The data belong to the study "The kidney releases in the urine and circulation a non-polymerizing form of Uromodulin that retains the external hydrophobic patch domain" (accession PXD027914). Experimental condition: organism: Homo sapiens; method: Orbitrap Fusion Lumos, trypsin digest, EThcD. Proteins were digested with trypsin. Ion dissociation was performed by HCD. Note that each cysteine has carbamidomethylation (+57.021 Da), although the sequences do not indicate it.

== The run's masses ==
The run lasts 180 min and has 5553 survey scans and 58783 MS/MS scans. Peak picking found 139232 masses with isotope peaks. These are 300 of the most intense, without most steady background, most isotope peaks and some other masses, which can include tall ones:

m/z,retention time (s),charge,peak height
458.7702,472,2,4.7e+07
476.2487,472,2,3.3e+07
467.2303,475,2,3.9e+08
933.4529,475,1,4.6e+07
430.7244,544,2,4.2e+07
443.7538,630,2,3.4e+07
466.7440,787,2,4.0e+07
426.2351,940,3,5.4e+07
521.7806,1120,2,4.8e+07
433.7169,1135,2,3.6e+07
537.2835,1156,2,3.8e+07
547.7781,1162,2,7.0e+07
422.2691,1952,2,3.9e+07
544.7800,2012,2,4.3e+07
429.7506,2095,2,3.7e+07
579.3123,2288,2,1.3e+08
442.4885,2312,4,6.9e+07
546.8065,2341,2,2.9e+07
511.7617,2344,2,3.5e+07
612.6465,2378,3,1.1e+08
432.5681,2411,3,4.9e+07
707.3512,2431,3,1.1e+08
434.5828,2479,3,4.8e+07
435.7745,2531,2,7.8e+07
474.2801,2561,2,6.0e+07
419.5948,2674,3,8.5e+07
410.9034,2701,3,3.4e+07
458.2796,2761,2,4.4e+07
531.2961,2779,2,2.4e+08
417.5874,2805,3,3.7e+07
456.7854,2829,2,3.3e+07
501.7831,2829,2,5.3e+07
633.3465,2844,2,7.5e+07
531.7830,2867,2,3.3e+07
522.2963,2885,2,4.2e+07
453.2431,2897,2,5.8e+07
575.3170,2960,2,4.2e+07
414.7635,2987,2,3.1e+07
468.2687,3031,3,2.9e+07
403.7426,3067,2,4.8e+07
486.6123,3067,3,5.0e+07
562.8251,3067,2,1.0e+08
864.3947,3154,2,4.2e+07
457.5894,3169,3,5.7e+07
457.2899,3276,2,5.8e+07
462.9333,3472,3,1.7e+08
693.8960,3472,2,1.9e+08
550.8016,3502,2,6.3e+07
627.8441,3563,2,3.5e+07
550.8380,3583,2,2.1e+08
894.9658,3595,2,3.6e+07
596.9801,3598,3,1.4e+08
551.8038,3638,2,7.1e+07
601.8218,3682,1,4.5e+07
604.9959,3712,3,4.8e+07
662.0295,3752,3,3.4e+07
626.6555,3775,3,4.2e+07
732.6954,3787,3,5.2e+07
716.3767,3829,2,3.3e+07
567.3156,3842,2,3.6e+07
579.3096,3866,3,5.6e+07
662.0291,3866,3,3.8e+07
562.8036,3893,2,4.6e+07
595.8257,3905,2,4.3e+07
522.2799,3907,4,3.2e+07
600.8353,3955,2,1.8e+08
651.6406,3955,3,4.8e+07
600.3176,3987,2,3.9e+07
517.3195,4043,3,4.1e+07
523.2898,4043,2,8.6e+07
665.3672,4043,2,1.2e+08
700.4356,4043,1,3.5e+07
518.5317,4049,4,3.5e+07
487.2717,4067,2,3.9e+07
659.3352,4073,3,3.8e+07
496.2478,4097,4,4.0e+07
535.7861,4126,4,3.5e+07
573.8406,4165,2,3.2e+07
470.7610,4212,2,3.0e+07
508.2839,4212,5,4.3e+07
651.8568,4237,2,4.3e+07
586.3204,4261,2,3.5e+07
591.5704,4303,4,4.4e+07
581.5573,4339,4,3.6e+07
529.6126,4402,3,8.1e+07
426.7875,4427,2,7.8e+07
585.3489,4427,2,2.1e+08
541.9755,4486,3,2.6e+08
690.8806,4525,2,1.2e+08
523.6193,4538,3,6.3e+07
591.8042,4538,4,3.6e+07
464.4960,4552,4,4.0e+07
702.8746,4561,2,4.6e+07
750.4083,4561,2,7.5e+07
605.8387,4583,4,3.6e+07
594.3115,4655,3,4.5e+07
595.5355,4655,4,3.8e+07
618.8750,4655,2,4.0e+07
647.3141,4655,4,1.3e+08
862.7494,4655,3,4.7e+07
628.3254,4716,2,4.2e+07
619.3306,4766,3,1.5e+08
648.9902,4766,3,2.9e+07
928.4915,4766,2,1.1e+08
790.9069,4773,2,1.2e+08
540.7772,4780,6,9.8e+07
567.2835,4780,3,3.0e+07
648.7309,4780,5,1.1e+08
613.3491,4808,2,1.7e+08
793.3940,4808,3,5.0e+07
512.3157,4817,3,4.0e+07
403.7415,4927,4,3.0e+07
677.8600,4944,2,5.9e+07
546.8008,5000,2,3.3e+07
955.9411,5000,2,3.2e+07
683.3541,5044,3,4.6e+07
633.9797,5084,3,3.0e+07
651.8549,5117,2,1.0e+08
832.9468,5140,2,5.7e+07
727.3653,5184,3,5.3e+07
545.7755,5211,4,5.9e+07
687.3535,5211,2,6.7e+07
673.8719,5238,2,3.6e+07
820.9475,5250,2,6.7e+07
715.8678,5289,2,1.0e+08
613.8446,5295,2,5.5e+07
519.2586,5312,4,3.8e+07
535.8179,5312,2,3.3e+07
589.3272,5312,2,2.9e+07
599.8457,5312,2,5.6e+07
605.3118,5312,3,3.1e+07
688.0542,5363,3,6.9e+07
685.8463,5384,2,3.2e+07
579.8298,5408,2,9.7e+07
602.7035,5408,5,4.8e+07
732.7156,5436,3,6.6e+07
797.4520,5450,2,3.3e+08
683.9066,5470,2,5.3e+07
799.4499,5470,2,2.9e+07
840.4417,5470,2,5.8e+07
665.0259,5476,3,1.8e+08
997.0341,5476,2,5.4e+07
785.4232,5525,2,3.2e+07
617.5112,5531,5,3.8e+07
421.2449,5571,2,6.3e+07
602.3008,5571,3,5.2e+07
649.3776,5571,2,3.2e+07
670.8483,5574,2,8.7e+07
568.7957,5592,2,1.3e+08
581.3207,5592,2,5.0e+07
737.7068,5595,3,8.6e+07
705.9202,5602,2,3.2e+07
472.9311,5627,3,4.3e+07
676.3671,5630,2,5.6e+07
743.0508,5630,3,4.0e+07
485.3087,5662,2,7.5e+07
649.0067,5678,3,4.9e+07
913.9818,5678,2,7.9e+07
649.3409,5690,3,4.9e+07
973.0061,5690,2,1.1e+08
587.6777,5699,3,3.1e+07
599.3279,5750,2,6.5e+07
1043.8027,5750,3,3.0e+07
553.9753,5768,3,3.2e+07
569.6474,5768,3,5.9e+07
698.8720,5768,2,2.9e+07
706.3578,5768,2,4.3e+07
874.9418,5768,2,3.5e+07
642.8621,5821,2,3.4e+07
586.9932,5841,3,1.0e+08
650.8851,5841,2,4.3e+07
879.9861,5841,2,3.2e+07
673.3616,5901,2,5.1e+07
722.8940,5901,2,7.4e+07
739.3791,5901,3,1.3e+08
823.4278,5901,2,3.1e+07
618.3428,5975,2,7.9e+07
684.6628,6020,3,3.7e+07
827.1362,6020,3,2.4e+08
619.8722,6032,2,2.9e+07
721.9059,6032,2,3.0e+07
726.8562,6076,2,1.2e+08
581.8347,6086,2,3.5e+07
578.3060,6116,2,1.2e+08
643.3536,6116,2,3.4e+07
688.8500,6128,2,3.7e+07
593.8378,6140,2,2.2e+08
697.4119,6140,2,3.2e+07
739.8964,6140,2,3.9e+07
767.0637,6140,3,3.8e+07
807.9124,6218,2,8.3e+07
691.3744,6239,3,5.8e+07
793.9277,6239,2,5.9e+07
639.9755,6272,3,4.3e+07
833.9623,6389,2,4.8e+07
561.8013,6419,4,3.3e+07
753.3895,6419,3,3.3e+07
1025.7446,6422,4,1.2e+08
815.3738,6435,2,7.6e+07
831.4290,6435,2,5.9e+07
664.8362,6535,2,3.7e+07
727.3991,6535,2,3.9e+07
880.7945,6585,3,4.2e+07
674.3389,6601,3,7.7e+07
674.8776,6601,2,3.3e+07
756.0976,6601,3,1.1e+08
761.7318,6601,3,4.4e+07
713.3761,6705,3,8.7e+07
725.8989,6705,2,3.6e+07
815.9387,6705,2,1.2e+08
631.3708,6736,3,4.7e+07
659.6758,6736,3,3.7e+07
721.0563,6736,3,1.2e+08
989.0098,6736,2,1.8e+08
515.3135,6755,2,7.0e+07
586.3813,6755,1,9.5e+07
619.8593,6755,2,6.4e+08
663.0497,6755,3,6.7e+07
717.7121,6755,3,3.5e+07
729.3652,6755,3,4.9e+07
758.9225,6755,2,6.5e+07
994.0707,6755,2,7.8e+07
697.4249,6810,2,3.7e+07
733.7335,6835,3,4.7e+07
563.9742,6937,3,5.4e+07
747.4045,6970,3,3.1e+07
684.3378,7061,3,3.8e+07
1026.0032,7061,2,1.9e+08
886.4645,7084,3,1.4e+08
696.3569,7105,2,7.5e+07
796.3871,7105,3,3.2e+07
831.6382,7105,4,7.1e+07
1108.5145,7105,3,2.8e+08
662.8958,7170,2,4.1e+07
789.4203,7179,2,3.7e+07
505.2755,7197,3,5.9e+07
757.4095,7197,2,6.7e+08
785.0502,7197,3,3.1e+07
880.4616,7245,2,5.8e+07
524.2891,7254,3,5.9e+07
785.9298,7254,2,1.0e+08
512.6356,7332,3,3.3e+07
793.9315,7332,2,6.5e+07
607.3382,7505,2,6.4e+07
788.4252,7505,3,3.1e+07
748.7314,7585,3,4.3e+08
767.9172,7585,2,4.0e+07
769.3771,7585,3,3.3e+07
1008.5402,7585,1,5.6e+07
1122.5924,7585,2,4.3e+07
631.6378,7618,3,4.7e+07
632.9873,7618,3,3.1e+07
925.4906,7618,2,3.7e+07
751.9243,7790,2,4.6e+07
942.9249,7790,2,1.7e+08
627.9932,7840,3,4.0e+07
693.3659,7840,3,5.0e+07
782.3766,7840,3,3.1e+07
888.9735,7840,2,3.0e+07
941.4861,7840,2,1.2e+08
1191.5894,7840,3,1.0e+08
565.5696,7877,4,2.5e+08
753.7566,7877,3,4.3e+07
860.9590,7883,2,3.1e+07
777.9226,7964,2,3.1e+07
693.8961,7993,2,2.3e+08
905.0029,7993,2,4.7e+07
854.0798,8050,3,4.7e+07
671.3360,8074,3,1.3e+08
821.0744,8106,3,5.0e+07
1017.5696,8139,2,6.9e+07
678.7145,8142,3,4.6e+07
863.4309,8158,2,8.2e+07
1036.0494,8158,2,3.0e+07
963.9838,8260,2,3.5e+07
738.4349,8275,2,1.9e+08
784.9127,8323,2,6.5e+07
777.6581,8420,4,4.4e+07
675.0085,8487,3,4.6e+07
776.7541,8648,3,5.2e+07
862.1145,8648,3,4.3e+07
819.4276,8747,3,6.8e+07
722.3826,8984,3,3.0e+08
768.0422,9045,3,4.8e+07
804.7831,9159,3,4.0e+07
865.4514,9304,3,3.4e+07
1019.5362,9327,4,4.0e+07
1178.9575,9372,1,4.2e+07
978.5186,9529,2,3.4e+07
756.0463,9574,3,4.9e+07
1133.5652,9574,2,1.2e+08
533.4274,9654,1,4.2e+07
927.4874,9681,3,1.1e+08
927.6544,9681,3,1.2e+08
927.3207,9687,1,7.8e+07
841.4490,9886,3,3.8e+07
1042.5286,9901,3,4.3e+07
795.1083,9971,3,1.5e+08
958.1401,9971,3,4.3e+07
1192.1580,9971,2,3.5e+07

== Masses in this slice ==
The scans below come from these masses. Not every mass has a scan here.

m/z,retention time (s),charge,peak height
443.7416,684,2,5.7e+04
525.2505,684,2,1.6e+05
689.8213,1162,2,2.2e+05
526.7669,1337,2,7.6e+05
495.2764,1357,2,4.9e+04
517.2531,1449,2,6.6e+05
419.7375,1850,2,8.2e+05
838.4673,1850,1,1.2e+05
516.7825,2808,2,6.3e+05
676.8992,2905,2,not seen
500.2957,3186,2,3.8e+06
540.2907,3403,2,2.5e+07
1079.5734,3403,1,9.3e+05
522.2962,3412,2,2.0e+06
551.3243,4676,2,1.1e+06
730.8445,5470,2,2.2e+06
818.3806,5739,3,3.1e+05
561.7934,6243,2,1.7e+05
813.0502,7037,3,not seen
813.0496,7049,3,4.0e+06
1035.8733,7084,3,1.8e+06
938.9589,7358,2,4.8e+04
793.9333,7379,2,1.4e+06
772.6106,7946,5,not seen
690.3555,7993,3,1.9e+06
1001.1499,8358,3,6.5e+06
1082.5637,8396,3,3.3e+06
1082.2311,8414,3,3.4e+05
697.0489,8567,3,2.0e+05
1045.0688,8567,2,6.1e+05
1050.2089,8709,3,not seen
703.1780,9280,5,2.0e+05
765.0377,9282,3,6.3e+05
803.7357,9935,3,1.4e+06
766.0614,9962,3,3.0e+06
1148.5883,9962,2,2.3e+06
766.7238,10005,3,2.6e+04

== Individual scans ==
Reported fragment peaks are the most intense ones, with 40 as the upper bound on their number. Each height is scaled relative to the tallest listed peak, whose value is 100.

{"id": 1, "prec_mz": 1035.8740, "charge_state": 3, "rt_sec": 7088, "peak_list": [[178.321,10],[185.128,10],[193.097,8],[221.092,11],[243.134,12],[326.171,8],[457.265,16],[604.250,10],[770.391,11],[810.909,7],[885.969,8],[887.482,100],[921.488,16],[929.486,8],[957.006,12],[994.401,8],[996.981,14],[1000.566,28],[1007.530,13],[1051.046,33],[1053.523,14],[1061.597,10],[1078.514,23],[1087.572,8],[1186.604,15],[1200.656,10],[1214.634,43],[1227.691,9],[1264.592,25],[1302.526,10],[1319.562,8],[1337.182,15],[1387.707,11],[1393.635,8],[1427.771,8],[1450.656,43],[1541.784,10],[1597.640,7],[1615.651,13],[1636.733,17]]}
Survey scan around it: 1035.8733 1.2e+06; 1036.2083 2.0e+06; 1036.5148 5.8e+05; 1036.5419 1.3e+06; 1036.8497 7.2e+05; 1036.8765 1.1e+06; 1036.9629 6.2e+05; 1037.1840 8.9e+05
Putative peptide: IAFTGSTPVGSHIMHAAAENIIPSTVELGGK
Match probability: 0.90
Marked peaks: {"y9": 887.482, "y10": 1000.566, "y12": 1227.691, "y14": 1427.771, "y24++": 1214.634, "y27++": 1337.182, "y28++": 1387.707, "b2": 185.128, "b20++": 996.981, "b21++": 1053.523}

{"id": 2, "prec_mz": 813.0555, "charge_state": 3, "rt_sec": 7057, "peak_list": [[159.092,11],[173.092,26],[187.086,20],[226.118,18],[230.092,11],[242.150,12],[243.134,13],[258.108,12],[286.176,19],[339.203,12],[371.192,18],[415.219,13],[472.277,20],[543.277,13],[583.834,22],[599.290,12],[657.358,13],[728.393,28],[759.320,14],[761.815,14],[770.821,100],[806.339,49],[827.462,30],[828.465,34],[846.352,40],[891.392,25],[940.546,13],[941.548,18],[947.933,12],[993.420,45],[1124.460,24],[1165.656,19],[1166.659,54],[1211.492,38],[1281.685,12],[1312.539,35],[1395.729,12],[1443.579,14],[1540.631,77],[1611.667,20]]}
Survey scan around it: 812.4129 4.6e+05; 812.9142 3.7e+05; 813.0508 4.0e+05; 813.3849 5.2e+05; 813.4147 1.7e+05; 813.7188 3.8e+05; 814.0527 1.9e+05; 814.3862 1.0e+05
Putative peptide: TAIEQLGIAPMTSMFSCGTHER
Match probability: 0.90
Marked peaks: {"y5": 599.290, "y6": 759.320, "y7": 846.352, "y8": 993.420, "y9": 1124.460, "y10": 1211.492, "y11": 1312.539, "y12": 1443.579, "y13": 1540.631, "y13++": 770.821, "y14": 1611.667, "y14++": 806.339, "y16++": 891.392, "y17++": 947.933, "b2": 173.092, "b3": 286.176, "b4": 415.219, "b5": 543.277, "y13-H2O++": 761.815, "internal-QL": 242.150, "internal-IE": 243.134, "internal-EQ": 258.108, "internal-GIAP": 339.203, "internal-IEQ": 371.192}

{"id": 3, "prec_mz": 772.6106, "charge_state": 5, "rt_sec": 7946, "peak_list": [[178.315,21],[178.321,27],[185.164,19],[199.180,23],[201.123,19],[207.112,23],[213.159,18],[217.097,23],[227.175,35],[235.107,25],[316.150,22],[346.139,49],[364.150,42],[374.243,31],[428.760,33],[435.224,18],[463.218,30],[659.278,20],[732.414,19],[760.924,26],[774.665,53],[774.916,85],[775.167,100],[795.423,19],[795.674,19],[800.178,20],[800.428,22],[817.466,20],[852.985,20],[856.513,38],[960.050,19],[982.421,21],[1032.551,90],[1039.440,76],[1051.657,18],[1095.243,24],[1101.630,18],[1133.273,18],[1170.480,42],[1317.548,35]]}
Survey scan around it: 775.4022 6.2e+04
Putative peptide: FSEVLSTPEYDNFKSPVTLALGHDIGGKPVITDLAK
Match probability: 0.90
Marked peaks: {"y8": 856.513, "y8++": 428.760, "y14++": 732.414, "y15++": 760.924, "y16++": 817.466, "y17++": 852.985, "y19++": 960.050, "y22++": 1101.630, "y29+++": 1032.551, "y31+++": 1095.243, "b2": 235.107, "b3": 364.150, "b4": 463.218, "y2-NH3": 201.123, "b2-H2O": 217.097, "b3-H2O": 346.139, "a2": 207.112, "a4": 435.224, "internal-VL-CO": 185.164, "internal-VL": 213.159, "internal-SEV": 316.150}

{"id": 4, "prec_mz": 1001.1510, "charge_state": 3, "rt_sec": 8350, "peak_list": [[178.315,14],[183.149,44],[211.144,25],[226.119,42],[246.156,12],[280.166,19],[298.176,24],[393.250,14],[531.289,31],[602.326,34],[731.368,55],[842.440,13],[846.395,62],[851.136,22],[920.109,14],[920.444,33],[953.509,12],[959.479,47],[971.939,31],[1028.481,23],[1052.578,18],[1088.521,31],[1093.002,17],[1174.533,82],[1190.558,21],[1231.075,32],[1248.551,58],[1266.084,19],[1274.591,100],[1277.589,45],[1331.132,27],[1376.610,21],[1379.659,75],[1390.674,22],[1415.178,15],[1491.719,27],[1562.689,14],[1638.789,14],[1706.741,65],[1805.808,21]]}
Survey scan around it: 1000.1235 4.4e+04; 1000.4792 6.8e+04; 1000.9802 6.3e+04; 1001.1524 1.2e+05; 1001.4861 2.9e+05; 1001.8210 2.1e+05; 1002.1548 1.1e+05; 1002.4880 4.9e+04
Putative peptide: ATAPLSIYELHVGSWQCELDEAGEVAR
Match probability: 0.99
Marked peaks: {"y2": 246.156, "y5": 531.289, "y6": 602.326, "y7": 731.368, "y8": 846.395, "y9": 959.479, "y10": 1088.521, "y11": 1248.551, "y12": 1376.610, "y13": 1562.689, "y15": 1706.741, "y16": 1805.808, "y17++": 971.939, "y18++": 1028.481, "y19++": 1093.002, "y20++": 1174.533, "y21++": 1231.075, "y22++": 1274.591, "y23++": 1331.132, "y24++": 1379.659, "y24+++": 920.109, "y25++": 1415.178, "y22-NH3++": 1266.084, "b3-H2O": 226.119, "internal-PL-CO": 183.149, "internal-PL": 211.144, "internal-PLS-H2O": 280.166, "internal-PLS": 298.176, "y24+++ M+1": 920.444}

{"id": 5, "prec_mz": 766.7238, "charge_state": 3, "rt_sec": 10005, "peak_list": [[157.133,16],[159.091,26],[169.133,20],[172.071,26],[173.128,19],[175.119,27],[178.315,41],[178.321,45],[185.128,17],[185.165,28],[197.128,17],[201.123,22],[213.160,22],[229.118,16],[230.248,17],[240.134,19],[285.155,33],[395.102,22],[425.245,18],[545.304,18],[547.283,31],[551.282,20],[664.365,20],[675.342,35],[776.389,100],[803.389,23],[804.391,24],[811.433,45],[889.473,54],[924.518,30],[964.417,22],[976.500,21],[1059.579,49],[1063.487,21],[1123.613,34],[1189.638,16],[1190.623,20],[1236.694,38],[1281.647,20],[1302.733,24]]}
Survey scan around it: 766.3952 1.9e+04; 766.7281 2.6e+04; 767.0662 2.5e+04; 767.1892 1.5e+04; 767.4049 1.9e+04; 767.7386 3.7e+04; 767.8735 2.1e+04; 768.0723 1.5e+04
Putative peptide: IVTDN(deam)GIVYMMGLLTQAEATR isolated at M+1
Match probability: 0.90
Marked peaks: {"y1": 175.119, "y5": 547.283, "y6": 675.342, "y7": 776.389, "y8": 889.473, "y10": 1059.579, "y11": 1190.623, "b2": 213.160, "b9": 976.500, "a2": 185.165}

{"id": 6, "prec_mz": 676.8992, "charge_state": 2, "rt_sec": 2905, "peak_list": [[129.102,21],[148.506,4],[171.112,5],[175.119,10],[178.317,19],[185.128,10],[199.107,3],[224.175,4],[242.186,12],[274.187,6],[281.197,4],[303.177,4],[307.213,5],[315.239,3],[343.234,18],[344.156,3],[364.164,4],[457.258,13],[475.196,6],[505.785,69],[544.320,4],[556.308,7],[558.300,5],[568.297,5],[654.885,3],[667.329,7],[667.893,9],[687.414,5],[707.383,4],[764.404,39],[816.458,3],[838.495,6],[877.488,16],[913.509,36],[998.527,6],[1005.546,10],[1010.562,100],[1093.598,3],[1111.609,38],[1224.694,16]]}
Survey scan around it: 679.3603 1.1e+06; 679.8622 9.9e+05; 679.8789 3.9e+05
Putative peptide: KLTPPETNALIR
Match probability: 0.99
Marked peaks: {"y1": 175.119, "y6": 687.414, "y7": 816.458, "y8": 913.509, "y8++": 457.258, "y9": 1010.562, "y9++": 505.785, "y10": 1111.609, "y10++": 556.308, "y11": 1224.694, "b2": 242.186, "b3": 343.234, "y10-H2O": 1093.598, "b2-H2O": 224.175, "a3": 315.239, "p-H2O++": 667.893, "internal-TP-CO": 171.112, "internal-AL": 185.128, "internal-TP": 199.107}

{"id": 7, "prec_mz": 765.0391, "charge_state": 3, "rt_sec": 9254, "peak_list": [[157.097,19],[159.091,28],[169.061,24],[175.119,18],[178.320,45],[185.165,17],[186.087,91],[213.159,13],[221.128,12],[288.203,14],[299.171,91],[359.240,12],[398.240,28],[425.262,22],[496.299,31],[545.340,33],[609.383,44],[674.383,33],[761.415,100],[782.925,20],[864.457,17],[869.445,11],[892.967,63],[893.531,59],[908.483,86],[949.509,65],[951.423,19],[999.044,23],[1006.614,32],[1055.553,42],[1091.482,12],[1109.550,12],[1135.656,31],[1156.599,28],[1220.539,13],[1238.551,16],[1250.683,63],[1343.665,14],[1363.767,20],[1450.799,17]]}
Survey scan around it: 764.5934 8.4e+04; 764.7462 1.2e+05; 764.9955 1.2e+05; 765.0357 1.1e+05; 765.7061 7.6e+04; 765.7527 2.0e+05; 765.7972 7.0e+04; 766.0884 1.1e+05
Putative peptide: LKASDCEFWTFFSESVLAR
Match probability: 0.99
Marked peaks: {"y1": 175.119, "y3": 359.240, "y5": 545.340, "y6": 674.383, "y7": 761.415, "y8": 908.483, "y9": 1055.553, "y10": 1156.599, "b8": 951.423, "b10": 1238.551, "b10-H2O": 1220.539, "W immonium": 159.091}
Likely co-fragmented peptide: GQLVIGYNSLDELQGVLAHIR [z=3] - b2 186.087, y2 288.203, b3 299.171, b4 398.240, y3 425.262, y4 496.299, y5 609.383, y8 893.531, y9 1006.614, y10 1135.656, y11 1250.683, y12 1363.767, y13 1450.799

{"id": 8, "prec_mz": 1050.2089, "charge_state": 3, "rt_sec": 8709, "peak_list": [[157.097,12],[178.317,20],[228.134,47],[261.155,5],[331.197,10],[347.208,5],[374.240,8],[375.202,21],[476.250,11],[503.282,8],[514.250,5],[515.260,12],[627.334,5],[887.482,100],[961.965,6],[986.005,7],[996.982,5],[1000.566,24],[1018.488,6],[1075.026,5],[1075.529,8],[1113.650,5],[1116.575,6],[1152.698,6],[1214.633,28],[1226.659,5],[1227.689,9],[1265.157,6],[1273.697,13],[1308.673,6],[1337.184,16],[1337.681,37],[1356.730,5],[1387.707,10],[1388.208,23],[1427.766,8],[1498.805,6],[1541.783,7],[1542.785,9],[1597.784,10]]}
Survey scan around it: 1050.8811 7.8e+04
Compared with scan 1, this peptide measures about 43.00 Da heavier. Recurring here: scan 1's y9, y10, y12, y14, y24++, y27++ and y28++. Shifted by that mass, divided by the ion's charge: scan 1's b2 to 228.134, b20++ to 1018.488, b21++ to 1075.026.
Putative peptide: (carb)-IAFTGSTPVGSHIMHAAAENIIPSTVELGGK
Match probability: 0.90
Marked peaks: {"y3": 261.155, "y4": 374.240, "y5": 503.282, "y9": 887.482, "y10": 1000.566, "y11": 1113.650, "y12": 1227.689, "y13": 1356.730, "y14": 1427.766, "y15": 1498.805, "y22++": 1116.575, "y24++": 1214.633, "y25++": 1265.157, "y26++": 1308.673, "y27++": 1337.184, "y28++": 1387.707, "b1": 157.097, "b2": 228.134, "b3": 375.202, "b4": 476.250, "b20++": 1018.488, "b21++": 1075.026, "b5-H2O": 515.260, "a3": 347.208, "internal-PSTVE": 514.250, "internal-PSTVEL": 627.334, "b21++ M+1": 1075.529, "y27++ M+1": 1337.681, "y28++ M+1": 1388.208}

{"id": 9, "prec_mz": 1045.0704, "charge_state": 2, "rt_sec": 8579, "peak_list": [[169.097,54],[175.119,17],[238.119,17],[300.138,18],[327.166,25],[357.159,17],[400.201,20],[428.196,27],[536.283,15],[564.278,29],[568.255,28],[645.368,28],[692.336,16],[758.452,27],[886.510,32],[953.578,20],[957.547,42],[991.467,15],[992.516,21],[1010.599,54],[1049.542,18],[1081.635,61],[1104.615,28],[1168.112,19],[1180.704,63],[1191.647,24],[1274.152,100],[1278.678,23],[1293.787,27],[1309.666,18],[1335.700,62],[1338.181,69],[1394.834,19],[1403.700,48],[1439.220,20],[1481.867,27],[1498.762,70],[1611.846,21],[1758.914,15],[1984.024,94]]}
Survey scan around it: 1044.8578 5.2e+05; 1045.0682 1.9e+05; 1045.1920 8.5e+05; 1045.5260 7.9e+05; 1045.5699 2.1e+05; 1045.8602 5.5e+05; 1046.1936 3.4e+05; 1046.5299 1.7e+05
Putative peptide: SSGFTQSTIVAGPLLLDLNR
Match probability: 0.90
Marked peaks: {"y1": 175.119, "y8": 953.578, "y9": 1010.599, "y10": 1081.635, "y11": 1180.704, "y12": 1293.787, "y13": 1394.834, "y14": 1481.867, "b10-NH3": 991.467}

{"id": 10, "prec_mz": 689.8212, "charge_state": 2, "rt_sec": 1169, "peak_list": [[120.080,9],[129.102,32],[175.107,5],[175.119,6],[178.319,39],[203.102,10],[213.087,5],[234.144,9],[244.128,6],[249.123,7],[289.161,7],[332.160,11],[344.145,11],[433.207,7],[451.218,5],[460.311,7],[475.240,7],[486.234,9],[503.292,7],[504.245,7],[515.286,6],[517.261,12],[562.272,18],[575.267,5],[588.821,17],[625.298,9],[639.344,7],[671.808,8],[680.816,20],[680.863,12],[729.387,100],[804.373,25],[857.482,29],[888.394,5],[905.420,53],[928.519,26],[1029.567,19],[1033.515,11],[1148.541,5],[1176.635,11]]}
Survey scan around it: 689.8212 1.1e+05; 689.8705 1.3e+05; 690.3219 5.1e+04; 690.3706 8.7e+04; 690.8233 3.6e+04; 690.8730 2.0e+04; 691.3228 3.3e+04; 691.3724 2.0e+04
Putative peptide: (ac)-STDKTNQSWGGR
Match probability: 0.99
Marked peaks: {"y1": 175.119, "y3": 289.161, "y4": 475.240, "y5": 562.272, "y7": 804.373, "y8": 905.420, "y9": 1033.515, "y9++": 517.261, "y10": 1148.541, "y11++": 625.298, "b5": 575.267, "y8-NH3": 888.394, "b2-H2O": 213.087, "a2": 203.102, "p-H2O++": 680.816}
Likely co-fragmented peptide: TTFTAKPETVQR [z=2] - b4 451.218, y4 503.292, y6 729.387, y7 857.482, y8 928.519, y9 1029.567, y10 1176.635

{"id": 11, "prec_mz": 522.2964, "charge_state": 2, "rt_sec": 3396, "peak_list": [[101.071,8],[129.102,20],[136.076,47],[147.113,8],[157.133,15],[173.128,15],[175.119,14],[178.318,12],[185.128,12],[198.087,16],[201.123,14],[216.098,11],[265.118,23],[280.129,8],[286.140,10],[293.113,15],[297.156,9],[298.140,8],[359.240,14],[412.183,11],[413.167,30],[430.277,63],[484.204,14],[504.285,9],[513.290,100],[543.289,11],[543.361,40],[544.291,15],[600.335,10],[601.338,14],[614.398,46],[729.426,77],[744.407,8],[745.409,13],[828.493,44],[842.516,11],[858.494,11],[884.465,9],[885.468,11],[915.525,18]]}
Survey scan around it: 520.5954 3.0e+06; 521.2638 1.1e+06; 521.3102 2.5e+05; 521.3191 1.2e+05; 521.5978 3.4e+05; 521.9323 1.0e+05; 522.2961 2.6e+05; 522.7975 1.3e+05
Putative peptide: QSVDAIAALR
Match probability: 0.99
Marked peaks: {"y1": 175.119, "y3": 359.240, "y4": 430.277, "y5": 543.361, "y6": 614.398, "y7": 729.426, "y8": 828.493, "y9": 915.525, "b2": 216.098, "b2-H2O": 198.087, "b3-H2O": 297.156, "b3-NH3": 298.140, "b4-H2O": 412.183, "b4-NH3": 413.167, "b5-NH3": 484.204, "a1": 101.071, "p-H2O++": 513.290, "internal-AI-CO": 157.133, "internal-AI": 185.128, "internal-VDA": 286.140}

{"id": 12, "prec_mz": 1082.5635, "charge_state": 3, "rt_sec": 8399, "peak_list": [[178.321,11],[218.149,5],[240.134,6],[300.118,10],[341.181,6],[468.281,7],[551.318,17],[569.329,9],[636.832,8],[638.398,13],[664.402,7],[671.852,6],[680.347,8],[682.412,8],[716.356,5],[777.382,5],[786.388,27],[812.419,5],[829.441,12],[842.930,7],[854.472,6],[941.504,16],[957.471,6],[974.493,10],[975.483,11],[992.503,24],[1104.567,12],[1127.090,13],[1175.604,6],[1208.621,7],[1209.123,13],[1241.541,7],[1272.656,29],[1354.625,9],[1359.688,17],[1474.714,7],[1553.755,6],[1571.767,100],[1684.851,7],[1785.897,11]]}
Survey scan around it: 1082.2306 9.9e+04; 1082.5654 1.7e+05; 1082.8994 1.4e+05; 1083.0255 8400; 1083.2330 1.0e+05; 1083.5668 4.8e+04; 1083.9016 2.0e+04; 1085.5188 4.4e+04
Putative peptide: LSGSSLGNLYPLTGVTLPDSPAYSTDGHLIAK isolated at M+1
Match probability: 0.90
Marked peaks: {"y2": 218.149, "y6": 638.398, "y8": 854.472, "y9": 941.504, "y10": 1104.567, "y11": 1175.604, "y12": 1272.656, "y12++": 636.832, "y13": 1359.688, "y13++": 680.347, "y14": 1474.714, "y15": 1571.767, "y15++": 786.388, "y16": 1684.851, "y16++": 842.930, "y17": 1785.897, "y22++": 1127.090, "y23++": 1208.621, "b8": 716.356, "b9": 829.441, "b10": 992.503, "y15-H2O": 1553.755, "y15-H2O++": 777.382, "b3-H2O": 240.134, "b9-NH3": 812.419, "b10-H2O": 974.493, "b10-NH3": 975.483, "internal-PDS": 300.118, "internal-PLTGV": 468.281, "internal-PLTGVT": 569.329, "y23++ M+1": 1209.123}

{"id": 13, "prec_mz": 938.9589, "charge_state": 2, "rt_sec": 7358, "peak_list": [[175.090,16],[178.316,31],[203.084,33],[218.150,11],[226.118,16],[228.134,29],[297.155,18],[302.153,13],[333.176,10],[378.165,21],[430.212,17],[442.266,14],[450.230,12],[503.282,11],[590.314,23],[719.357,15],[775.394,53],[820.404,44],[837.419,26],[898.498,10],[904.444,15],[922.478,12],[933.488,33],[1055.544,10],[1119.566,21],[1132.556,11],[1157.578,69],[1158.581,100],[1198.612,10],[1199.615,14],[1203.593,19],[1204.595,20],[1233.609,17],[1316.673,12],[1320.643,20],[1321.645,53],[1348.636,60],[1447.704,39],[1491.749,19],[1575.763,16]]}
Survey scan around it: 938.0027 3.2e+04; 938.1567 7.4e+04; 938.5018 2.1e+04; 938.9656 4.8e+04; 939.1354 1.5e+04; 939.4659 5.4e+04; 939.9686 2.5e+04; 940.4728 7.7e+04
Putative peptide: AMVQVDNWLTESGLDAK
Match probability: 0.99
Marked peaks: {"y2": 218.150, "y3": 333.176, "y5": 503.282, "y6": 590.314, "y7": 719.357, "y8": 820.404, "y9": 933.488, "y10": 1119.566, "y11": 1233.609, "y12": 1348.636, "y13": 1447.704, "y14": 1575.763, "b2": 203.084, "b3": 302.153, "b4": 430.212, "a2": 175.090, "internal-VQ": 228.134}

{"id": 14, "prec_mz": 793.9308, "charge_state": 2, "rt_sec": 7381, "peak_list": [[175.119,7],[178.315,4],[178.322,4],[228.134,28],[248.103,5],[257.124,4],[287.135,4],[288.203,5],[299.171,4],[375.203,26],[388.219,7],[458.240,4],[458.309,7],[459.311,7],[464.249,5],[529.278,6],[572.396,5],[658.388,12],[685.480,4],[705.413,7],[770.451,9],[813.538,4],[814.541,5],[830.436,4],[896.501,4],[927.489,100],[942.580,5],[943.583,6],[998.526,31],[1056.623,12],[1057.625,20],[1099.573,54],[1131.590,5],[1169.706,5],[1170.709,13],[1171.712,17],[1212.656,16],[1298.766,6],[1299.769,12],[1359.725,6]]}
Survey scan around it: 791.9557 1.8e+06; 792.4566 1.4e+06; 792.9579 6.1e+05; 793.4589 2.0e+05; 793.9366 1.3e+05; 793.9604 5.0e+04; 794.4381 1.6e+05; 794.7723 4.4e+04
Putative peptide: TARLEENLATLAER
Match probability: 0.50
Close rivals: anything else 0.50
Marked peaks: {"y1": 175.119, "y3": 375.203, "b8": 927.489, "b8++": 464.249, "b9": 998.526, "b10": 1099.573, "b11": 1212.656, "y2-NH3": 287.135, "internal-NL": 228.134, "internal-NLA": 299.171}

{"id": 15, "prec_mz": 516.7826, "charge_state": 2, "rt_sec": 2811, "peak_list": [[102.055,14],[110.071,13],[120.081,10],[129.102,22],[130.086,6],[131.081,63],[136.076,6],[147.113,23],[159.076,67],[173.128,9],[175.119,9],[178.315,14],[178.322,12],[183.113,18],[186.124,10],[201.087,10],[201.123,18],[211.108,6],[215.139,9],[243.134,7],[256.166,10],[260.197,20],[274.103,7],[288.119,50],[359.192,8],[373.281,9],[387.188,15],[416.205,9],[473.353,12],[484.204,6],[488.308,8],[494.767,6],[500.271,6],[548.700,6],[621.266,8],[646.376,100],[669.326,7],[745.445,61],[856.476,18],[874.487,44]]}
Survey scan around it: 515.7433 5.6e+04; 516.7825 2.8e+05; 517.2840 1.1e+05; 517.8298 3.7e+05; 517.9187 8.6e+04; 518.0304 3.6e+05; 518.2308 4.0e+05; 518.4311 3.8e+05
Putative peptide: SAEVGTDILK
Match probability: 0.99
Marked peaks: {"y1": 147.113, "y2": 260.197, "y3": 373.281, "y4": 488.308, "y6": 646.376, "y7": 745.445, "y8": 874.487, "b2": 159.076, "b3": 288.119, "b4": 387.188, "y1-H2O": 129.102, "y1-NH3": 130.086, "y8-H2O": 856.476, "a2": 131.081, "a4": 359.192, "internal-AE": 201.087, "internal-GTD": 274.103, "E immonium": 102.055}

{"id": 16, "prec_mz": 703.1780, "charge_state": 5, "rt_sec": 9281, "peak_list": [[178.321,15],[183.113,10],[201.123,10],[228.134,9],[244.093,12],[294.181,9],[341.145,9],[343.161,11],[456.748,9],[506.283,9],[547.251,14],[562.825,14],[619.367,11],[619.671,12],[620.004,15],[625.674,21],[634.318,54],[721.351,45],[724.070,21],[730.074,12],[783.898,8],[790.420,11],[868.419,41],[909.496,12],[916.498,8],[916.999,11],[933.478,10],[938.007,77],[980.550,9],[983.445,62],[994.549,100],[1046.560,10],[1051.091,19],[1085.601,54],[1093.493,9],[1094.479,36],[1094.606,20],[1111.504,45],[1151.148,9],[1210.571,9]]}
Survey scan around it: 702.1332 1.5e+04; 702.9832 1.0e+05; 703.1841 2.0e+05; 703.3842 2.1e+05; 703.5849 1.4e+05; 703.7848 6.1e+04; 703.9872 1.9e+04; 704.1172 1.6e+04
Putative peptide: RLNKDDAVVLLVDHQTGLISLVQDFSPNEFK isolated at M+1
Match probability: 0.99
Marked peaks: {"y2": 294.181, "y5": 634.318, "y6": 721.351, "y7": 868.419, "y8": 983.445, "y9": 1111.504, "y10": 1210.571, "b8++": 456.748, "b9++": 506.283, "b10++": 562.825, "b11++": 619.367, "b16++": 909.496, "b17++": 938.007, "b17+++": 625.674, "b18++": 994.549, "b19++": 1051.091, "b20++": 1094.606, "b20+++": 730.074, "b21++": 1151.148, "y9-H2O": 1093.493, "y9-NH3": 1094.479, "y9-H2O++": 547.251, "b20-H2O++": 1085.601, "internal-IS-H2O": 183.113, "internal-IS": 201.123, "internal-LN": 228.134, "internal-QD": 244.093, "internal-PNE": 341.145, "internal-VQD": 343.161}

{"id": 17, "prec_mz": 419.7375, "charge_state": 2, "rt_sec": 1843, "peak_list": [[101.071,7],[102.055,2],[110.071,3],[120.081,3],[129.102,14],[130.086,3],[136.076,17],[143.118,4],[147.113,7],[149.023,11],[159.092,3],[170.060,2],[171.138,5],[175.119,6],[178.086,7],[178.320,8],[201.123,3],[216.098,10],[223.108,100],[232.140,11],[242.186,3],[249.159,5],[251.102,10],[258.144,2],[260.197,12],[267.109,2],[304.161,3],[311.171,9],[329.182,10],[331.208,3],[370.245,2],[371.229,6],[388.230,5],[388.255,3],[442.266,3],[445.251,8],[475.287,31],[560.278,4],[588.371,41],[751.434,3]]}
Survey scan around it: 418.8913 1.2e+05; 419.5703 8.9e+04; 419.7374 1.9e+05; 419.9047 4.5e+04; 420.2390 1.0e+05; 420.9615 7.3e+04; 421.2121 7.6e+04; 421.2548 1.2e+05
Putative peptide: SYISQLK
Match probability: 0.99
Marked peaks: {"y1": 147.113, "y2": 260.197, "y3": 388.255, "y4": 475.287, "y5": 588.371, "y6": 751.434, "b2": 251.102, "y1-H2O": 129.102, "y1-NH3": 130.086, "y2-H2O": 242.186, "y3-H2O": 370.245, "y3-NH3": 371.229, "a2": 223.108, "internal-IS": 201.123, "internal-SQ": 216.098, "internal-ISQ-H2O": 311.171, "internal-ISQ": 329.182, "internal-ISQL": 442.266, "Q immonium": 101.071, "Y immonium": 136.076}

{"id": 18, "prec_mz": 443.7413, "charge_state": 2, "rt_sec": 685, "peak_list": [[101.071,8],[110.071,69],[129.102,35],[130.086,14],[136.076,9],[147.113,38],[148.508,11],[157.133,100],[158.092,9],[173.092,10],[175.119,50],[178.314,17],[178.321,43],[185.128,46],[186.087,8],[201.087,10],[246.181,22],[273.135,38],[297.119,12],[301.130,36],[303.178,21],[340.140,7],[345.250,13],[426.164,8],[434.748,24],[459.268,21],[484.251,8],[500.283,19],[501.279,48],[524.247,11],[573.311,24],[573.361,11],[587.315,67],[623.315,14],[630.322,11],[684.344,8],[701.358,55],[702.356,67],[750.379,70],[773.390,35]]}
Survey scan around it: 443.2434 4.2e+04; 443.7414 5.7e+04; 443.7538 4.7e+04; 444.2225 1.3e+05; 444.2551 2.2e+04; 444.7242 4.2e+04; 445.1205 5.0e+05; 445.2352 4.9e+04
Putative peptide: LAENGVAGR
Match probability: 0.99
Marked peaks: {"y1": 175.119, "y3": 303.178, "y5": 459.268, "y6": 573.311, "y7": 702.356, "y8": 773.390, "b2": 185.128, "y1-NH3": 158.092, "y7-H2O": 684.344, "a2": 157.133}

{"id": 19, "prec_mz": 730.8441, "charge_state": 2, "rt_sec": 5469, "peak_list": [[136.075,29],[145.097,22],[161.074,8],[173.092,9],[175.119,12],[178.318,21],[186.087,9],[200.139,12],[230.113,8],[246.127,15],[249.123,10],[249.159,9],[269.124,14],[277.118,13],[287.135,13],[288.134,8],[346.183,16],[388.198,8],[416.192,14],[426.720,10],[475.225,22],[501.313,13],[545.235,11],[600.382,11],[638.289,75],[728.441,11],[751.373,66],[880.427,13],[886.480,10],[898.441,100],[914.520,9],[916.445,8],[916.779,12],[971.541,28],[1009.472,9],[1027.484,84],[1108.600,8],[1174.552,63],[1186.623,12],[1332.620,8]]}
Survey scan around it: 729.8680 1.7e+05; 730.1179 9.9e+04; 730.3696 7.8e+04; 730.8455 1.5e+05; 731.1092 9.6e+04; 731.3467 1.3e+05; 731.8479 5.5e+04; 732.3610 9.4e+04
Putative peptide: GAGTFEFLYENGR
Match probability: 0.99
Marked peaks: {"y1": 175.119, "y3": 346.183, "y4": 475.225, "y5": 638.289, "y6": 751.373, "y7": 898.441, "y8": 1027.484, "y9": 1174.552, "y11": 1332.620, "b3": 186.087, "b4": 287.135, "y7-H2O": 880.427, "y8-H2O": 1009.472, "b4-H2O": 269.124, "b5-H2O": 416.192, "b6-H2O": 545.235, "internal-AGT": 230.113, "internal-TF": 249.123, "internal-FE": 277.118, "Y immonium": 136.075}

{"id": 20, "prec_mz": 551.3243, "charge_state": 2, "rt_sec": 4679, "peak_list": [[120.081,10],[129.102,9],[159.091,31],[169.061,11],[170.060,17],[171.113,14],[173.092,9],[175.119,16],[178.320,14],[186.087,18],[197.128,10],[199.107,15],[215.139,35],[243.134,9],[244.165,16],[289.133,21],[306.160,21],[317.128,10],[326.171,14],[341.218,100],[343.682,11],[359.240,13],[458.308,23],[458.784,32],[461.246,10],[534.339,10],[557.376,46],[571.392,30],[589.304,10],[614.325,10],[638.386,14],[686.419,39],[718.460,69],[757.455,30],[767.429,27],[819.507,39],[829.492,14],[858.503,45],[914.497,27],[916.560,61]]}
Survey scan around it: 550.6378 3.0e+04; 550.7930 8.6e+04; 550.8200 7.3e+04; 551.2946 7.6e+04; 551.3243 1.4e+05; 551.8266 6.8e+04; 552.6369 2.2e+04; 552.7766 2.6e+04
Putative peptide: ANPTFLVIAR
Match probability: 0.99
Marked peaks: {"y1": 175.119, "y3": 359.240, "y4": 458.308, "y5": 571.392, "y6": 718.460, "y7": 819.507, "y8": 916.560, "y8++": 458.784, "b2": 186.087, "b2-NH3": 169.061, "F immonium": 120.081}

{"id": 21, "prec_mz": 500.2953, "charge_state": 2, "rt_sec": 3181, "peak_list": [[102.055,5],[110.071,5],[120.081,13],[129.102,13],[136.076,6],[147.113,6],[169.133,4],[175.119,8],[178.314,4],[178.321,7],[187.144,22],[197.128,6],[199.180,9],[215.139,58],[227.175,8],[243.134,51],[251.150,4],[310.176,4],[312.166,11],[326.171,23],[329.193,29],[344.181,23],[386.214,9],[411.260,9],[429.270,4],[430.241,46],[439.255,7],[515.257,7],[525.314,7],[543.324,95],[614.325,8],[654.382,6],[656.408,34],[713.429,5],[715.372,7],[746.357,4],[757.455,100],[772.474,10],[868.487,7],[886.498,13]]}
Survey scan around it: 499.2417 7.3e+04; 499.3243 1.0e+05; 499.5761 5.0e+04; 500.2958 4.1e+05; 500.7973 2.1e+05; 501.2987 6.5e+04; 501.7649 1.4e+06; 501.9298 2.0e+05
Putative peptide: LETILTPGR
Match probability: 0.99
Marked peaks: {"y1": 175.119, "y3": 329.193, "y4": 430.241, "y5": 543.324, "y6": 656.408, "y7": 757.455, "y8": 886.498, "b2": 243.134, "b3": 344.181, "y3-NH3": 312.166, "y5-H2O": 525.314, "y8-H2O": 868.487, "b3-H2O": 326.171, "b4-H2O": 439.255, "a2": 215.139, "internal-IL-CO": 199.180, "internal-IL": 227.175, "internal-TILT": 429.270, "E immonium": 102.055}

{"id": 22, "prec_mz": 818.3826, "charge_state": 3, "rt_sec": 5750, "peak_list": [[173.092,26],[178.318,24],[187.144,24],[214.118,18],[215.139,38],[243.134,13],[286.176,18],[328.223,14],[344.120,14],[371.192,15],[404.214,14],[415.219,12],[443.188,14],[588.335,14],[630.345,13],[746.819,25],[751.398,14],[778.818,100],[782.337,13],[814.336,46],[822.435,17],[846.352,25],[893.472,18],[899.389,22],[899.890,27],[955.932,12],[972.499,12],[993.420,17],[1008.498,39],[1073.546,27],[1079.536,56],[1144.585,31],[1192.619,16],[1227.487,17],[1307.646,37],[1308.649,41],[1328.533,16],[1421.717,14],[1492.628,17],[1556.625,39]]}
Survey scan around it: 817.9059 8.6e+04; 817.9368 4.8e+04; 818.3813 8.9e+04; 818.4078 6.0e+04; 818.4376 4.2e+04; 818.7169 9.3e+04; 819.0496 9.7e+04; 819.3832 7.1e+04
Relative to scan 2, the neutral mass is about 15.98 Da heavier. Shared peaks include that scan's b2, b3, b4, y7 and y8. Moved by the same mass, divided by the ion's charge: scan 2's y10 to 1227.487, y11 to 1328.533, y13 to 1556.625, y13++ to 778.818, y14++ to 814.336.
Putative peptide: TAIEQLGIAPMTSM(ox)FSCGTHER
Match probability: 0.99
Marked peaks: {"y7": 846.352, "y8": 993.420, "y10": 1227.487, "y11": 1328.533, "y13": 1556.625, "y13++": 778.818, "y14++": 814.336, "y16++": 899.389, "y17++": 955.932, "b2": 173.092, "b3": 286.176, "b4": 415.219, "y13-CH4SO": 1492.628, "y13-CH4SO++": 746.819, "y14-CH4SO++": 782.337, "internal-IEQ": 371.192, "y16++ M+1": 899.890}

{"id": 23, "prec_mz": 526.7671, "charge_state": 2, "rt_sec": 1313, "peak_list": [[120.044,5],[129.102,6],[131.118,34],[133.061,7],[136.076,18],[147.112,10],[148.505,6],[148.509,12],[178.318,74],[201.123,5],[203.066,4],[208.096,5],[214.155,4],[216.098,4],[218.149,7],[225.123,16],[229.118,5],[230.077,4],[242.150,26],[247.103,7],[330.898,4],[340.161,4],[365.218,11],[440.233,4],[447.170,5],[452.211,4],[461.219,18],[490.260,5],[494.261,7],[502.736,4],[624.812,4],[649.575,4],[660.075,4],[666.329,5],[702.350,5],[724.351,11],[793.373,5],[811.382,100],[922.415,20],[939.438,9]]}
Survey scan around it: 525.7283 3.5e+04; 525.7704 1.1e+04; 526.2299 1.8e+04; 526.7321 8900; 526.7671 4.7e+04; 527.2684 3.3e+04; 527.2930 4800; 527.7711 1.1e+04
Putative peptide: LQSTEEFAK
Match probability: 0.99
Marked peaks: {"y1": 147.112, "y2": 218.149, "y3": 365.218, "y4": 494.261, "y6": 724.351, "y7": 811.382, "y8": 939.438, "b2": 242.150, "y1-H2O": 129.102, "y2-NH3": 201.123, "y7-H2O": 793.373, "y8-NH3": 922.415, "y8-H2O++": 461.219, "b2-NH3": 225.123, "a2": 214.155, "internal-QS": 216.098, "internal-STEE": 447.170}

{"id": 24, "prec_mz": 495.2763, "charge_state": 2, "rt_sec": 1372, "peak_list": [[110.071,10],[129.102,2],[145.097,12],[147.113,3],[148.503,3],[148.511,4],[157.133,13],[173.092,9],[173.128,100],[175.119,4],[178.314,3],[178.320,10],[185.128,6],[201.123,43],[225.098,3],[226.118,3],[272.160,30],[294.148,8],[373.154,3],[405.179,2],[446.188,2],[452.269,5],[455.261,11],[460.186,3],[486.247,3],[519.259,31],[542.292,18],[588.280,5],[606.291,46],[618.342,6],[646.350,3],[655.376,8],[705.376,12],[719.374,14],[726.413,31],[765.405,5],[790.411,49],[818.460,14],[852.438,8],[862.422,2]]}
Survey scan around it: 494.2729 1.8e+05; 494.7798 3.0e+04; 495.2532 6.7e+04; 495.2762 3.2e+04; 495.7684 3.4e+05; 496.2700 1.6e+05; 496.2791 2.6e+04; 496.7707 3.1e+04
Putative peptide: unidentified

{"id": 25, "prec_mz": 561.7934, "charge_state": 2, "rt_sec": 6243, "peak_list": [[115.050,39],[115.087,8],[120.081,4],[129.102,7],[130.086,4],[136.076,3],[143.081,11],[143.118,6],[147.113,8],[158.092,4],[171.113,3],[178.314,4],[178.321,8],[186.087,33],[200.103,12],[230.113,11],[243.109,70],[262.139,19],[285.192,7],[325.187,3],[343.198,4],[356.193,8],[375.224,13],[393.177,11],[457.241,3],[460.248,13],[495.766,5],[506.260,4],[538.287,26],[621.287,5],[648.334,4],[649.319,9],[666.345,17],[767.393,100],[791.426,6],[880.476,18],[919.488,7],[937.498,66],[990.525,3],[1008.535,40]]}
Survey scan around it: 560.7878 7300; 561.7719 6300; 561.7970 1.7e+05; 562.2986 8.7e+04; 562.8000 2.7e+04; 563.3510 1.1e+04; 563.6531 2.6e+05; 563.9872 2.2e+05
Putative peptide: (carb)-AAGLTQYLDK
Match probability: 0.85
Close rivals: anything else 0.15
Marked peaks: {"y1": 147.113, "y2": 262.139, "y3": 375.224, "y4": 538.287, "y5": 666.345, "y6": 767.393, "y7": 880.476, "y8": 937.498, "y9": 1008.535, "b1": 115.050, "b2": 186.087, "b3": 243.109, "b4": 356.193, "b5": 457.241, "y1-H2O": 129.102, "y1-NH3": 130.086, "y5-H2O": 648.334, "y5-NH3": 649.319, "y8-H2O": 919.488, "y8-H2O++": 460.248, "y9-H2O": 990.525, "y9-H2O++": 495.766, "a2": 158.092, "internal-GL-CO": 143.118, "internal-GL": 171.113, "internal-TQ": 230.113, "internal-LTQ-H2O": 325.187, "internal-LTQ": 343.198, "internal-TQY": 393.177, "internal-LTQY": 506.260, "Y immonium": 136.076}

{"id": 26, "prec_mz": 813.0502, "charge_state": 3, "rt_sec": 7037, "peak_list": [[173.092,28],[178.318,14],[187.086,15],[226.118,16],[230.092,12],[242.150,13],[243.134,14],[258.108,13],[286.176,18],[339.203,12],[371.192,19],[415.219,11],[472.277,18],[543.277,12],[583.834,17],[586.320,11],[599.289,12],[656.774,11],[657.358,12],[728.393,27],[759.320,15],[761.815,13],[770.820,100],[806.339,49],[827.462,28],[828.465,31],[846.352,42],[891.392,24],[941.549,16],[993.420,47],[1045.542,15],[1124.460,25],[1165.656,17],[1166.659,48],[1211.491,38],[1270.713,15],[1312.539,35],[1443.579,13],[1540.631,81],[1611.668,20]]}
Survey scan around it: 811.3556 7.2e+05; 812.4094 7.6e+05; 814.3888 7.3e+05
The same precursor as scan 2 and at about the same time. Shared peaks include that scan's y10, y11, y12, y13, y13++, y14, y14++ and y16++.
Putative peptide: TAIEQLGIAPMTSMFSCGTHER
Match probability: 0.99
Marked peaks: {"y5": 599.289, "y6": 759.320, "y7": 846.352, "y8": 993.420, "y9": 1124.460, "y10": 1211.491, "y11": 1312.539, "y11++": 656.774, "y12": 1443.579, "y13": 1540.631, "y13++": 770.820, "y14": 1611.668, "y14++": 806.339, "y16++": 891.392, "b2": 173.092, "b3": 286.176, "b4": 415.219, "b5": 543.277, "y13-H2O++": 761.815, "internal-QL": 242.150, "internal-IE": 243.134, "internal-EQ": 258.108, "internal-GIAP": 339.203, "internal-IEQ": 371.192}

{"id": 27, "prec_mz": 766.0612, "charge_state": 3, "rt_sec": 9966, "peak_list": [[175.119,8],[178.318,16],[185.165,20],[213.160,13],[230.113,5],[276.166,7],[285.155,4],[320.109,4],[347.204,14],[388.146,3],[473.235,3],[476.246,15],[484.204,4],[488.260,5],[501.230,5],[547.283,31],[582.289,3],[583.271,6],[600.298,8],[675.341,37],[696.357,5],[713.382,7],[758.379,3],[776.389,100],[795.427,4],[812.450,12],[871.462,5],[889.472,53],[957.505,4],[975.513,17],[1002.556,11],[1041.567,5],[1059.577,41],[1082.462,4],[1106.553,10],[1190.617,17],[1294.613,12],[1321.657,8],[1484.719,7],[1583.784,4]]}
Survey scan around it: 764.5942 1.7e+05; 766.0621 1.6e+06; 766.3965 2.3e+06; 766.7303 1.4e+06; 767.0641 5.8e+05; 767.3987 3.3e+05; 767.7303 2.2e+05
Putative peptide: IVTDNGIVYMMGLLTQAEATR
Match probability: 0.99
Marked peaks: {"y1": 175.119, "y2": 276.166, "y3": 347.204, "y4": 476.246, "y5": 547.283, "y6": 675.341, "y7": 776.389, "y8": 889.472, "y9": 1002.556, "y10": 1059.577, "y11": 1190.617, "y12": 1321.657, "y13": 1484.719, "y14": 1583.784, "b2": 213.160, "b6": 600.298, "b7": 713.382, "b8": 812.450, "b9": 975.513, "b10": 1106.553, "b12": 1294.613, "y4-NH3++": 230.113, "y7-H2O": 758.379, "y8-H2O": 871.462, "y10-H2O": 1041.567, "b6-H2O": 582.289, "b6-NH3": 583.271, "b7-NH3": 696.357, "b8-NH3": 795.427, "b9-H2O": 957.505, "a2": 185.165, "internal-NGI": 285.155, "internal-MMG": 320.109, "internal-TDNG": 388.146}

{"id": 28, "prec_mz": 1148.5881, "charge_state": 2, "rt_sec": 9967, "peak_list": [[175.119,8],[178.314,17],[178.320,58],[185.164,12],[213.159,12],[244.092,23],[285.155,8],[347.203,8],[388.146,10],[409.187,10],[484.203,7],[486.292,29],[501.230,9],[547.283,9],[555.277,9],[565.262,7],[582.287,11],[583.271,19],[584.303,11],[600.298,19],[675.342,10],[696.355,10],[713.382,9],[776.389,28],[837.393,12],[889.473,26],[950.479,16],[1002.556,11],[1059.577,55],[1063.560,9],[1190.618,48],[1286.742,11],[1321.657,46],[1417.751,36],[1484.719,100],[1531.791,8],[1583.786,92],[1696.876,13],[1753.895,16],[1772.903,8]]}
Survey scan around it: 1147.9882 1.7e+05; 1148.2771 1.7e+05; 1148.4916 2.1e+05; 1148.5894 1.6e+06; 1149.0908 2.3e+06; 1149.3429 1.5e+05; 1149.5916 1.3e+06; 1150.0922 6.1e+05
Same neutral mass as scan 27, in a different charge state and at about the same time. Shared peaks include scan 27's y7, y8, y9, y10, y11, y12, y13 and y14.
Putative peptide: IVTDNGIVYMMGLLTQAEATR
Match probability: 0.99
Marked peaks: {"y1": 175.119, "y3": 347.203, "y5": 547.283, "y6": 675.342, "y7": 776.389, "y8": 889.473, "y9": 1002.556, "y10": 1059.577, "y11": 1190.618, "y12": 1321.657, "y13": 1484.719, "y14": 1583.786, "y15": 1696.876, "y16": 1753.895, "b2": 213.159, "b6": 600.298, "b7": 713.382, "b6-H2O": 582.287, "b6-NH3": 583.271, "b7-NH3": 696.355, "a2": 185.164, "internal-NGI": 285.155, "internal-TDNG": 388.146}

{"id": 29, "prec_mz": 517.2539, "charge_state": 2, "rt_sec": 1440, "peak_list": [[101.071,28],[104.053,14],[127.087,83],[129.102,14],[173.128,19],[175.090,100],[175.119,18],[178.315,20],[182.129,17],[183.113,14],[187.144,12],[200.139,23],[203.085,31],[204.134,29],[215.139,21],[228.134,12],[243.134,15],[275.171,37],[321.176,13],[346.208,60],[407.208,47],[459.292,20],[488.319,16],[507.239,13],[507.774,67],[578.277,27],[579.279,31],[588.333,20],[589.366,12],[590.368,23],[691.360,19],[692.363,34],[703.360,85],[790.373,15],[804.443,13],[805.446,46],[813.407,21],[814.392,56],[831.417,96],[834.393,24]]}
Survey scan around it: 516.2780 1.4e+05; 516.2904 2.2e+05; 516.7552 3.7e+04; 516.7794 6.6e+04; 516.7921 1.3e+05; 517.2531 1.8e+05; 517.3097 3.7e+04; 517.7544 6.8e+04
Putative peptide: AMQDEIAAGK
Match probability: 0.99
Marked peaks: {"y2": 204.134, "y3": 275.171, "y4": 346.208, "y5": 459.292, "y6": 588.333, "y7": 703.360, "y8": 831.417, "b2": 203.085, "y1-H2O": 129.102, "y8-H2O": 813.407, "y8-NH3": 814.392, "y8-H2O++": 407.208, "a2": 175.090, "internal-EI-CO": 215.139, "internal-EI": 243.134, "Q immonium": 101.071, "M immonium": 104.053}
Likely co-fragmented peptide: QVILAADSSK [z=2] - b2 228.134, y3 321.176, y5 507.239, y6 578.277, y7 691.360, y8 804.443

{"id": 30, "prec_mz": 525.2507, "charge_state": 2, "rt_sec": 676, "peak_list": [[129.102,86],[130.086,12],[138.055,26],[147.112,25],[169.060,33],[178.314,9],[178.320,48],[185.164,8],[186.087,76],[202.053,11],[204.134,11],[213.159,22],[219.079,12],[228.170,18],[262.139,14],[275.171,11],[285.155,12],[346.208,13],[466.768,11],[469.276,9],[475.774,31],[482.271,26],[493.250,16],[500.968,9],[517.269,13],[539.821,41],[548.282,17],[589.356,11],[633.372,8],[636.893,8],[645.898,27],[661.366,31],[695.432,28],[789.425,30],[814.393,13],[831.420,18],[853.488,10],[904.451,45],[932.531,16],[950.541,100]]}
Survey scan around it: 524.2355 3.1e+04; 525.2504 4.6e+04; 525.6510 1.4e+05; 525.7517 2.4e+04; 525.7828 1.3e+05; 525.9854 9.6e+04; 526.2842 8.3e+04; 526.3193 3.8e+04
Against scan 29, this peptide measures about 15.99 Da heavier. Shared peaks include scan 29's y2, y3, y4 and y8. Shifted by that mass: scan 29's b2 to 219.079.
Putative peptide: AM(ox)QDEIAAGK
Match probability: 0.90
Marked peaks: {"y1": 147.112, "y2": 204.134, "y3": 275.171, "y4": 346.208, "y8": 831.420, "b2": 219.079, "y1-H2O": 129.102, "y1-NH3": 130.086, "y8-NH3": 814.393, "p-CH4SO++": 493.250}

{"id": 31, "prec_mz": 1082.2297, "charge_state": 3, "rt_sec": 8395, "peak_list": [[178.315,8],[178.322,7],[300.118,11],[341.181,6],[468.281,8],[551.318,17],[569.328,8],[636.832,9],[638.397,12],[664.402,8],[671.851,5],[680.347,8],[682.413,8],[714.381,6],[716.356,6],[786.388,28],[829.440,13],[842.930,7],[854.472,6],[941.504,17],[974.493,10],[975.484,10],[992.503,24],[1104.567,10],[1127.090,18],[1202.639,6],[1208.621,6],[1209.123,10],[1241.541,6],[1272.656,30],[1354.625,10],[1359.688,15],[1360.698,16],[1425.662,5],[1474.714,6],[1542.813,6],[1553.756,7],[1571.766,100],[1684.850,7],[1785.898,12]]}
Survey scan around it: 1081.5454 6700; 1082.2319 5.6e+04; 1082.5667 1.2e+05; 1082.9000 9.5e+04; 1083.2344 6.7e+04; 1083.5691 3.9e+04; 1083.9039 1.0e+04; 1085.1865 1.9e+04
Putative peptide: LSGSSLGNLYPLTGVTLPDSPAYSTDGHLIAK
Match probability: 0.90
Marked peaks: {"y6": 638.397, "y8": 854.472, "y9": 941.504, "y10": 1104.567, "y12": 1272.656, "y12++": 636.832, "y13": 1359.688, "y13++": 680.347, "y14": 1474.714, "y15": 1571.766, "y15++": 786.388, "y16": 1684.850, "y16++": 842.930, "y17": 1785.898, "y22++": 1127.090, "y23++": 1208.621, "b8": 716.356, "b9": 829.440, "b10": 992.503, "b12": 1202.639, "b14": 1360.698, "y15-H2O": 1553.756, "b10-H2O": 974.493, "b10-NH3": 975.484, "b16-H2O": 1542.813, "internal-PDS": 300.118, "internal-PLTGV": 468.281, "internal-PLTGVT": 569.328, "y23++ M+1": 1209.123}

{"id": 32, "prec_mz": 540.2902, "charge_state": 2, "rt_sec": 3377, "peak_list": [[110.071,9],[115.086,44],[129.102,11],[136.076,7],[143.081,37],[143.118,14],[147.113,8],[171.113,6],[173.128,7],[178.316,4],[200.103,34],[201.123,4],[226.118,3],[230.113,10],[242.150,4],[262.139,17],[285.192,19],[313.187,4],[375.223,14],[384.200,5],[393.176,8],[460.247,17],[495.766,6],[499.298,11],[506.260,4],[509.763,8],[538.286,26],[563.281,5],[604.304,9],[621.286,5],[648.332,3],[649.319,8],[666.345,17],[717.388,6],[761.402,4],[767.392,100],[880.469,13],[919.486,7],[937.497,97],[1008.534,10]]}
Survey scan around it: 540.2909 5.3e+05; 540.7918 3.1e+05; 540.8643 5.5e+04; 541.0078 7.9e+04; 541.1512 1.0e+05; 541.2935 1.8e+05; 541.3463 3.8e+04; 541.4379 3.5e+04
Against scan 25, the neutral mass is about 43.01 Da lighter. The peaks in common include scan 25's y2, y3, y4, y5, y6, y7, y8 and y9. Moved by the same mass: that scan's b2 to 143.081, b3 to 200.103, b4 to 313.187.
Putative peptide: AAGLTQYLDK
Match probability: 0.99
Marked peaks: {"y1": 147.113, "y2": 262.139, "y3": 375.223, "y4": 538.286, "y5": 666.345, "y6": 767.392, "y6++": 384.200, "y7": 880.469, "y8": 937.497, "y9": 1008.534, "b2": 143.081, "b3": 200.103, "b4": 313.187, "y1-H2O": 129.102, "y5-H2O": 648.332, "y5-NH3": 649.319, "y8-H2O": 919.486, "y8-H2O++": 460.247, "y9-H2O++": 495.766, "a2": 115.086, "a4": 285.192, "internal-GL-CO": 143.118, "internal-GL": 171.113, "internal-TQ": 230.113, "internal-AGL": 242.150, "internal-TQY": 393.176, "internal-LTQY": 506.260, "Y immonium": 136.076}

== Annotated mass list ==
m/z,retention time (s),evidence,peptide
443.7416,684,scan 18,LAENGVAGR
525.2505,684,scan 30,AM(ox)QDEIAAGK
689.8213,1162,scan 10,(ac)-STDKTNQSWGGR
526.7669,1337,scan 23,LQSTEEFAK
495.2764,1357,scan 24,no label
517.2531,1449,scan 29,AMQDEIAAGK
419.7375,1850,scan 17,SYISQLK
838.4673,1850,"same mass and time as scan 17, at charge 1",SYISQLK
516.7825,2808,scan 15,SAEVGTDILK
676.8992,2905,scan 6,KLTPPETNALIR
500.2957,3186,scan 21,LETILTPGR
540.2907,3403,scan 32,AAGLTQYLDK
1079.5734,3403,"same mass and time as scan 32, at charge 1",AAGLTQYLDK
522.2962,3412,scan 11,QSVDAIAALR
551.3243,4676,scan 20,ANPTFLVIAR
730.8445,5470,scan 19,GAGTFEFLYENGR
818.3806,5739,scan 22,TAIEQLGIAPMTSM(ox)FSCGTHER
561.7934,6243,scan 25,(carb)-AAGLTQYLDK
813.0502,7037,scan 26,TAIEQLGIAPMTSMFSCGTHER
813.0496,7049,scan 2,TAIEQLGIAPMTSMFSCGTHER
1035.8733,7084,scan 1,IAFTGSTPVGSHIMHAAAENIIPSTVELGGK
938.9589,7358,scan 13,AMVQVDNWLTESGLDAK
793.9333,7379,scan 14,TARLEENLATLAER (only a guess)
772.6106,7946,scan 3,FSEVLSTPEYDNFKSPVTLALGHDIGGKPVITDLAK
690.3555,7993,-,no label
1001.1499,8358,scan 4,ATAPLSIYELHVGSWQCELDEAGEVAR
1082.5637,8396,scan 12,LSGSSLGNLYPLTGVTLPDSPAYSTDGHLIAK isolated at M+1
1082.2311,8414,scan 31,LSGSSLGNLYPLTGVTLPDSPAYSTDGHLIAK
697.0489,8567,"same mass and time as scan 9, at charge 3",SSGFTQSTIVAGPLLLDLNR
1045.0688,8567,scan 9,SSGFTQSTIVAGPLLLDLNR
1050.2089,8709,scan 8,(carb)-IAFTGSTPVGSHIMHAAAENIIPSTVELGGK
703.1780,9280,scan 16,RLNKDDAVVLLVDHQTGLISLVQDFSPNEFK isolated at M+1
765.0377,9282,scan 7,LKASDCEFWTFFSESVLAR
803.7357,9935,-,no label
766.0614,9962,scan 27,IVTDNGIVYMMGLLTQAEATR
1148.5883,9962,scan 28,IVTDNGIVYMMGLLTQAEATR
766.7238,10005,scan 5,IVTDN(deam)GIVYMMGLLTQAEATR isolated at M+1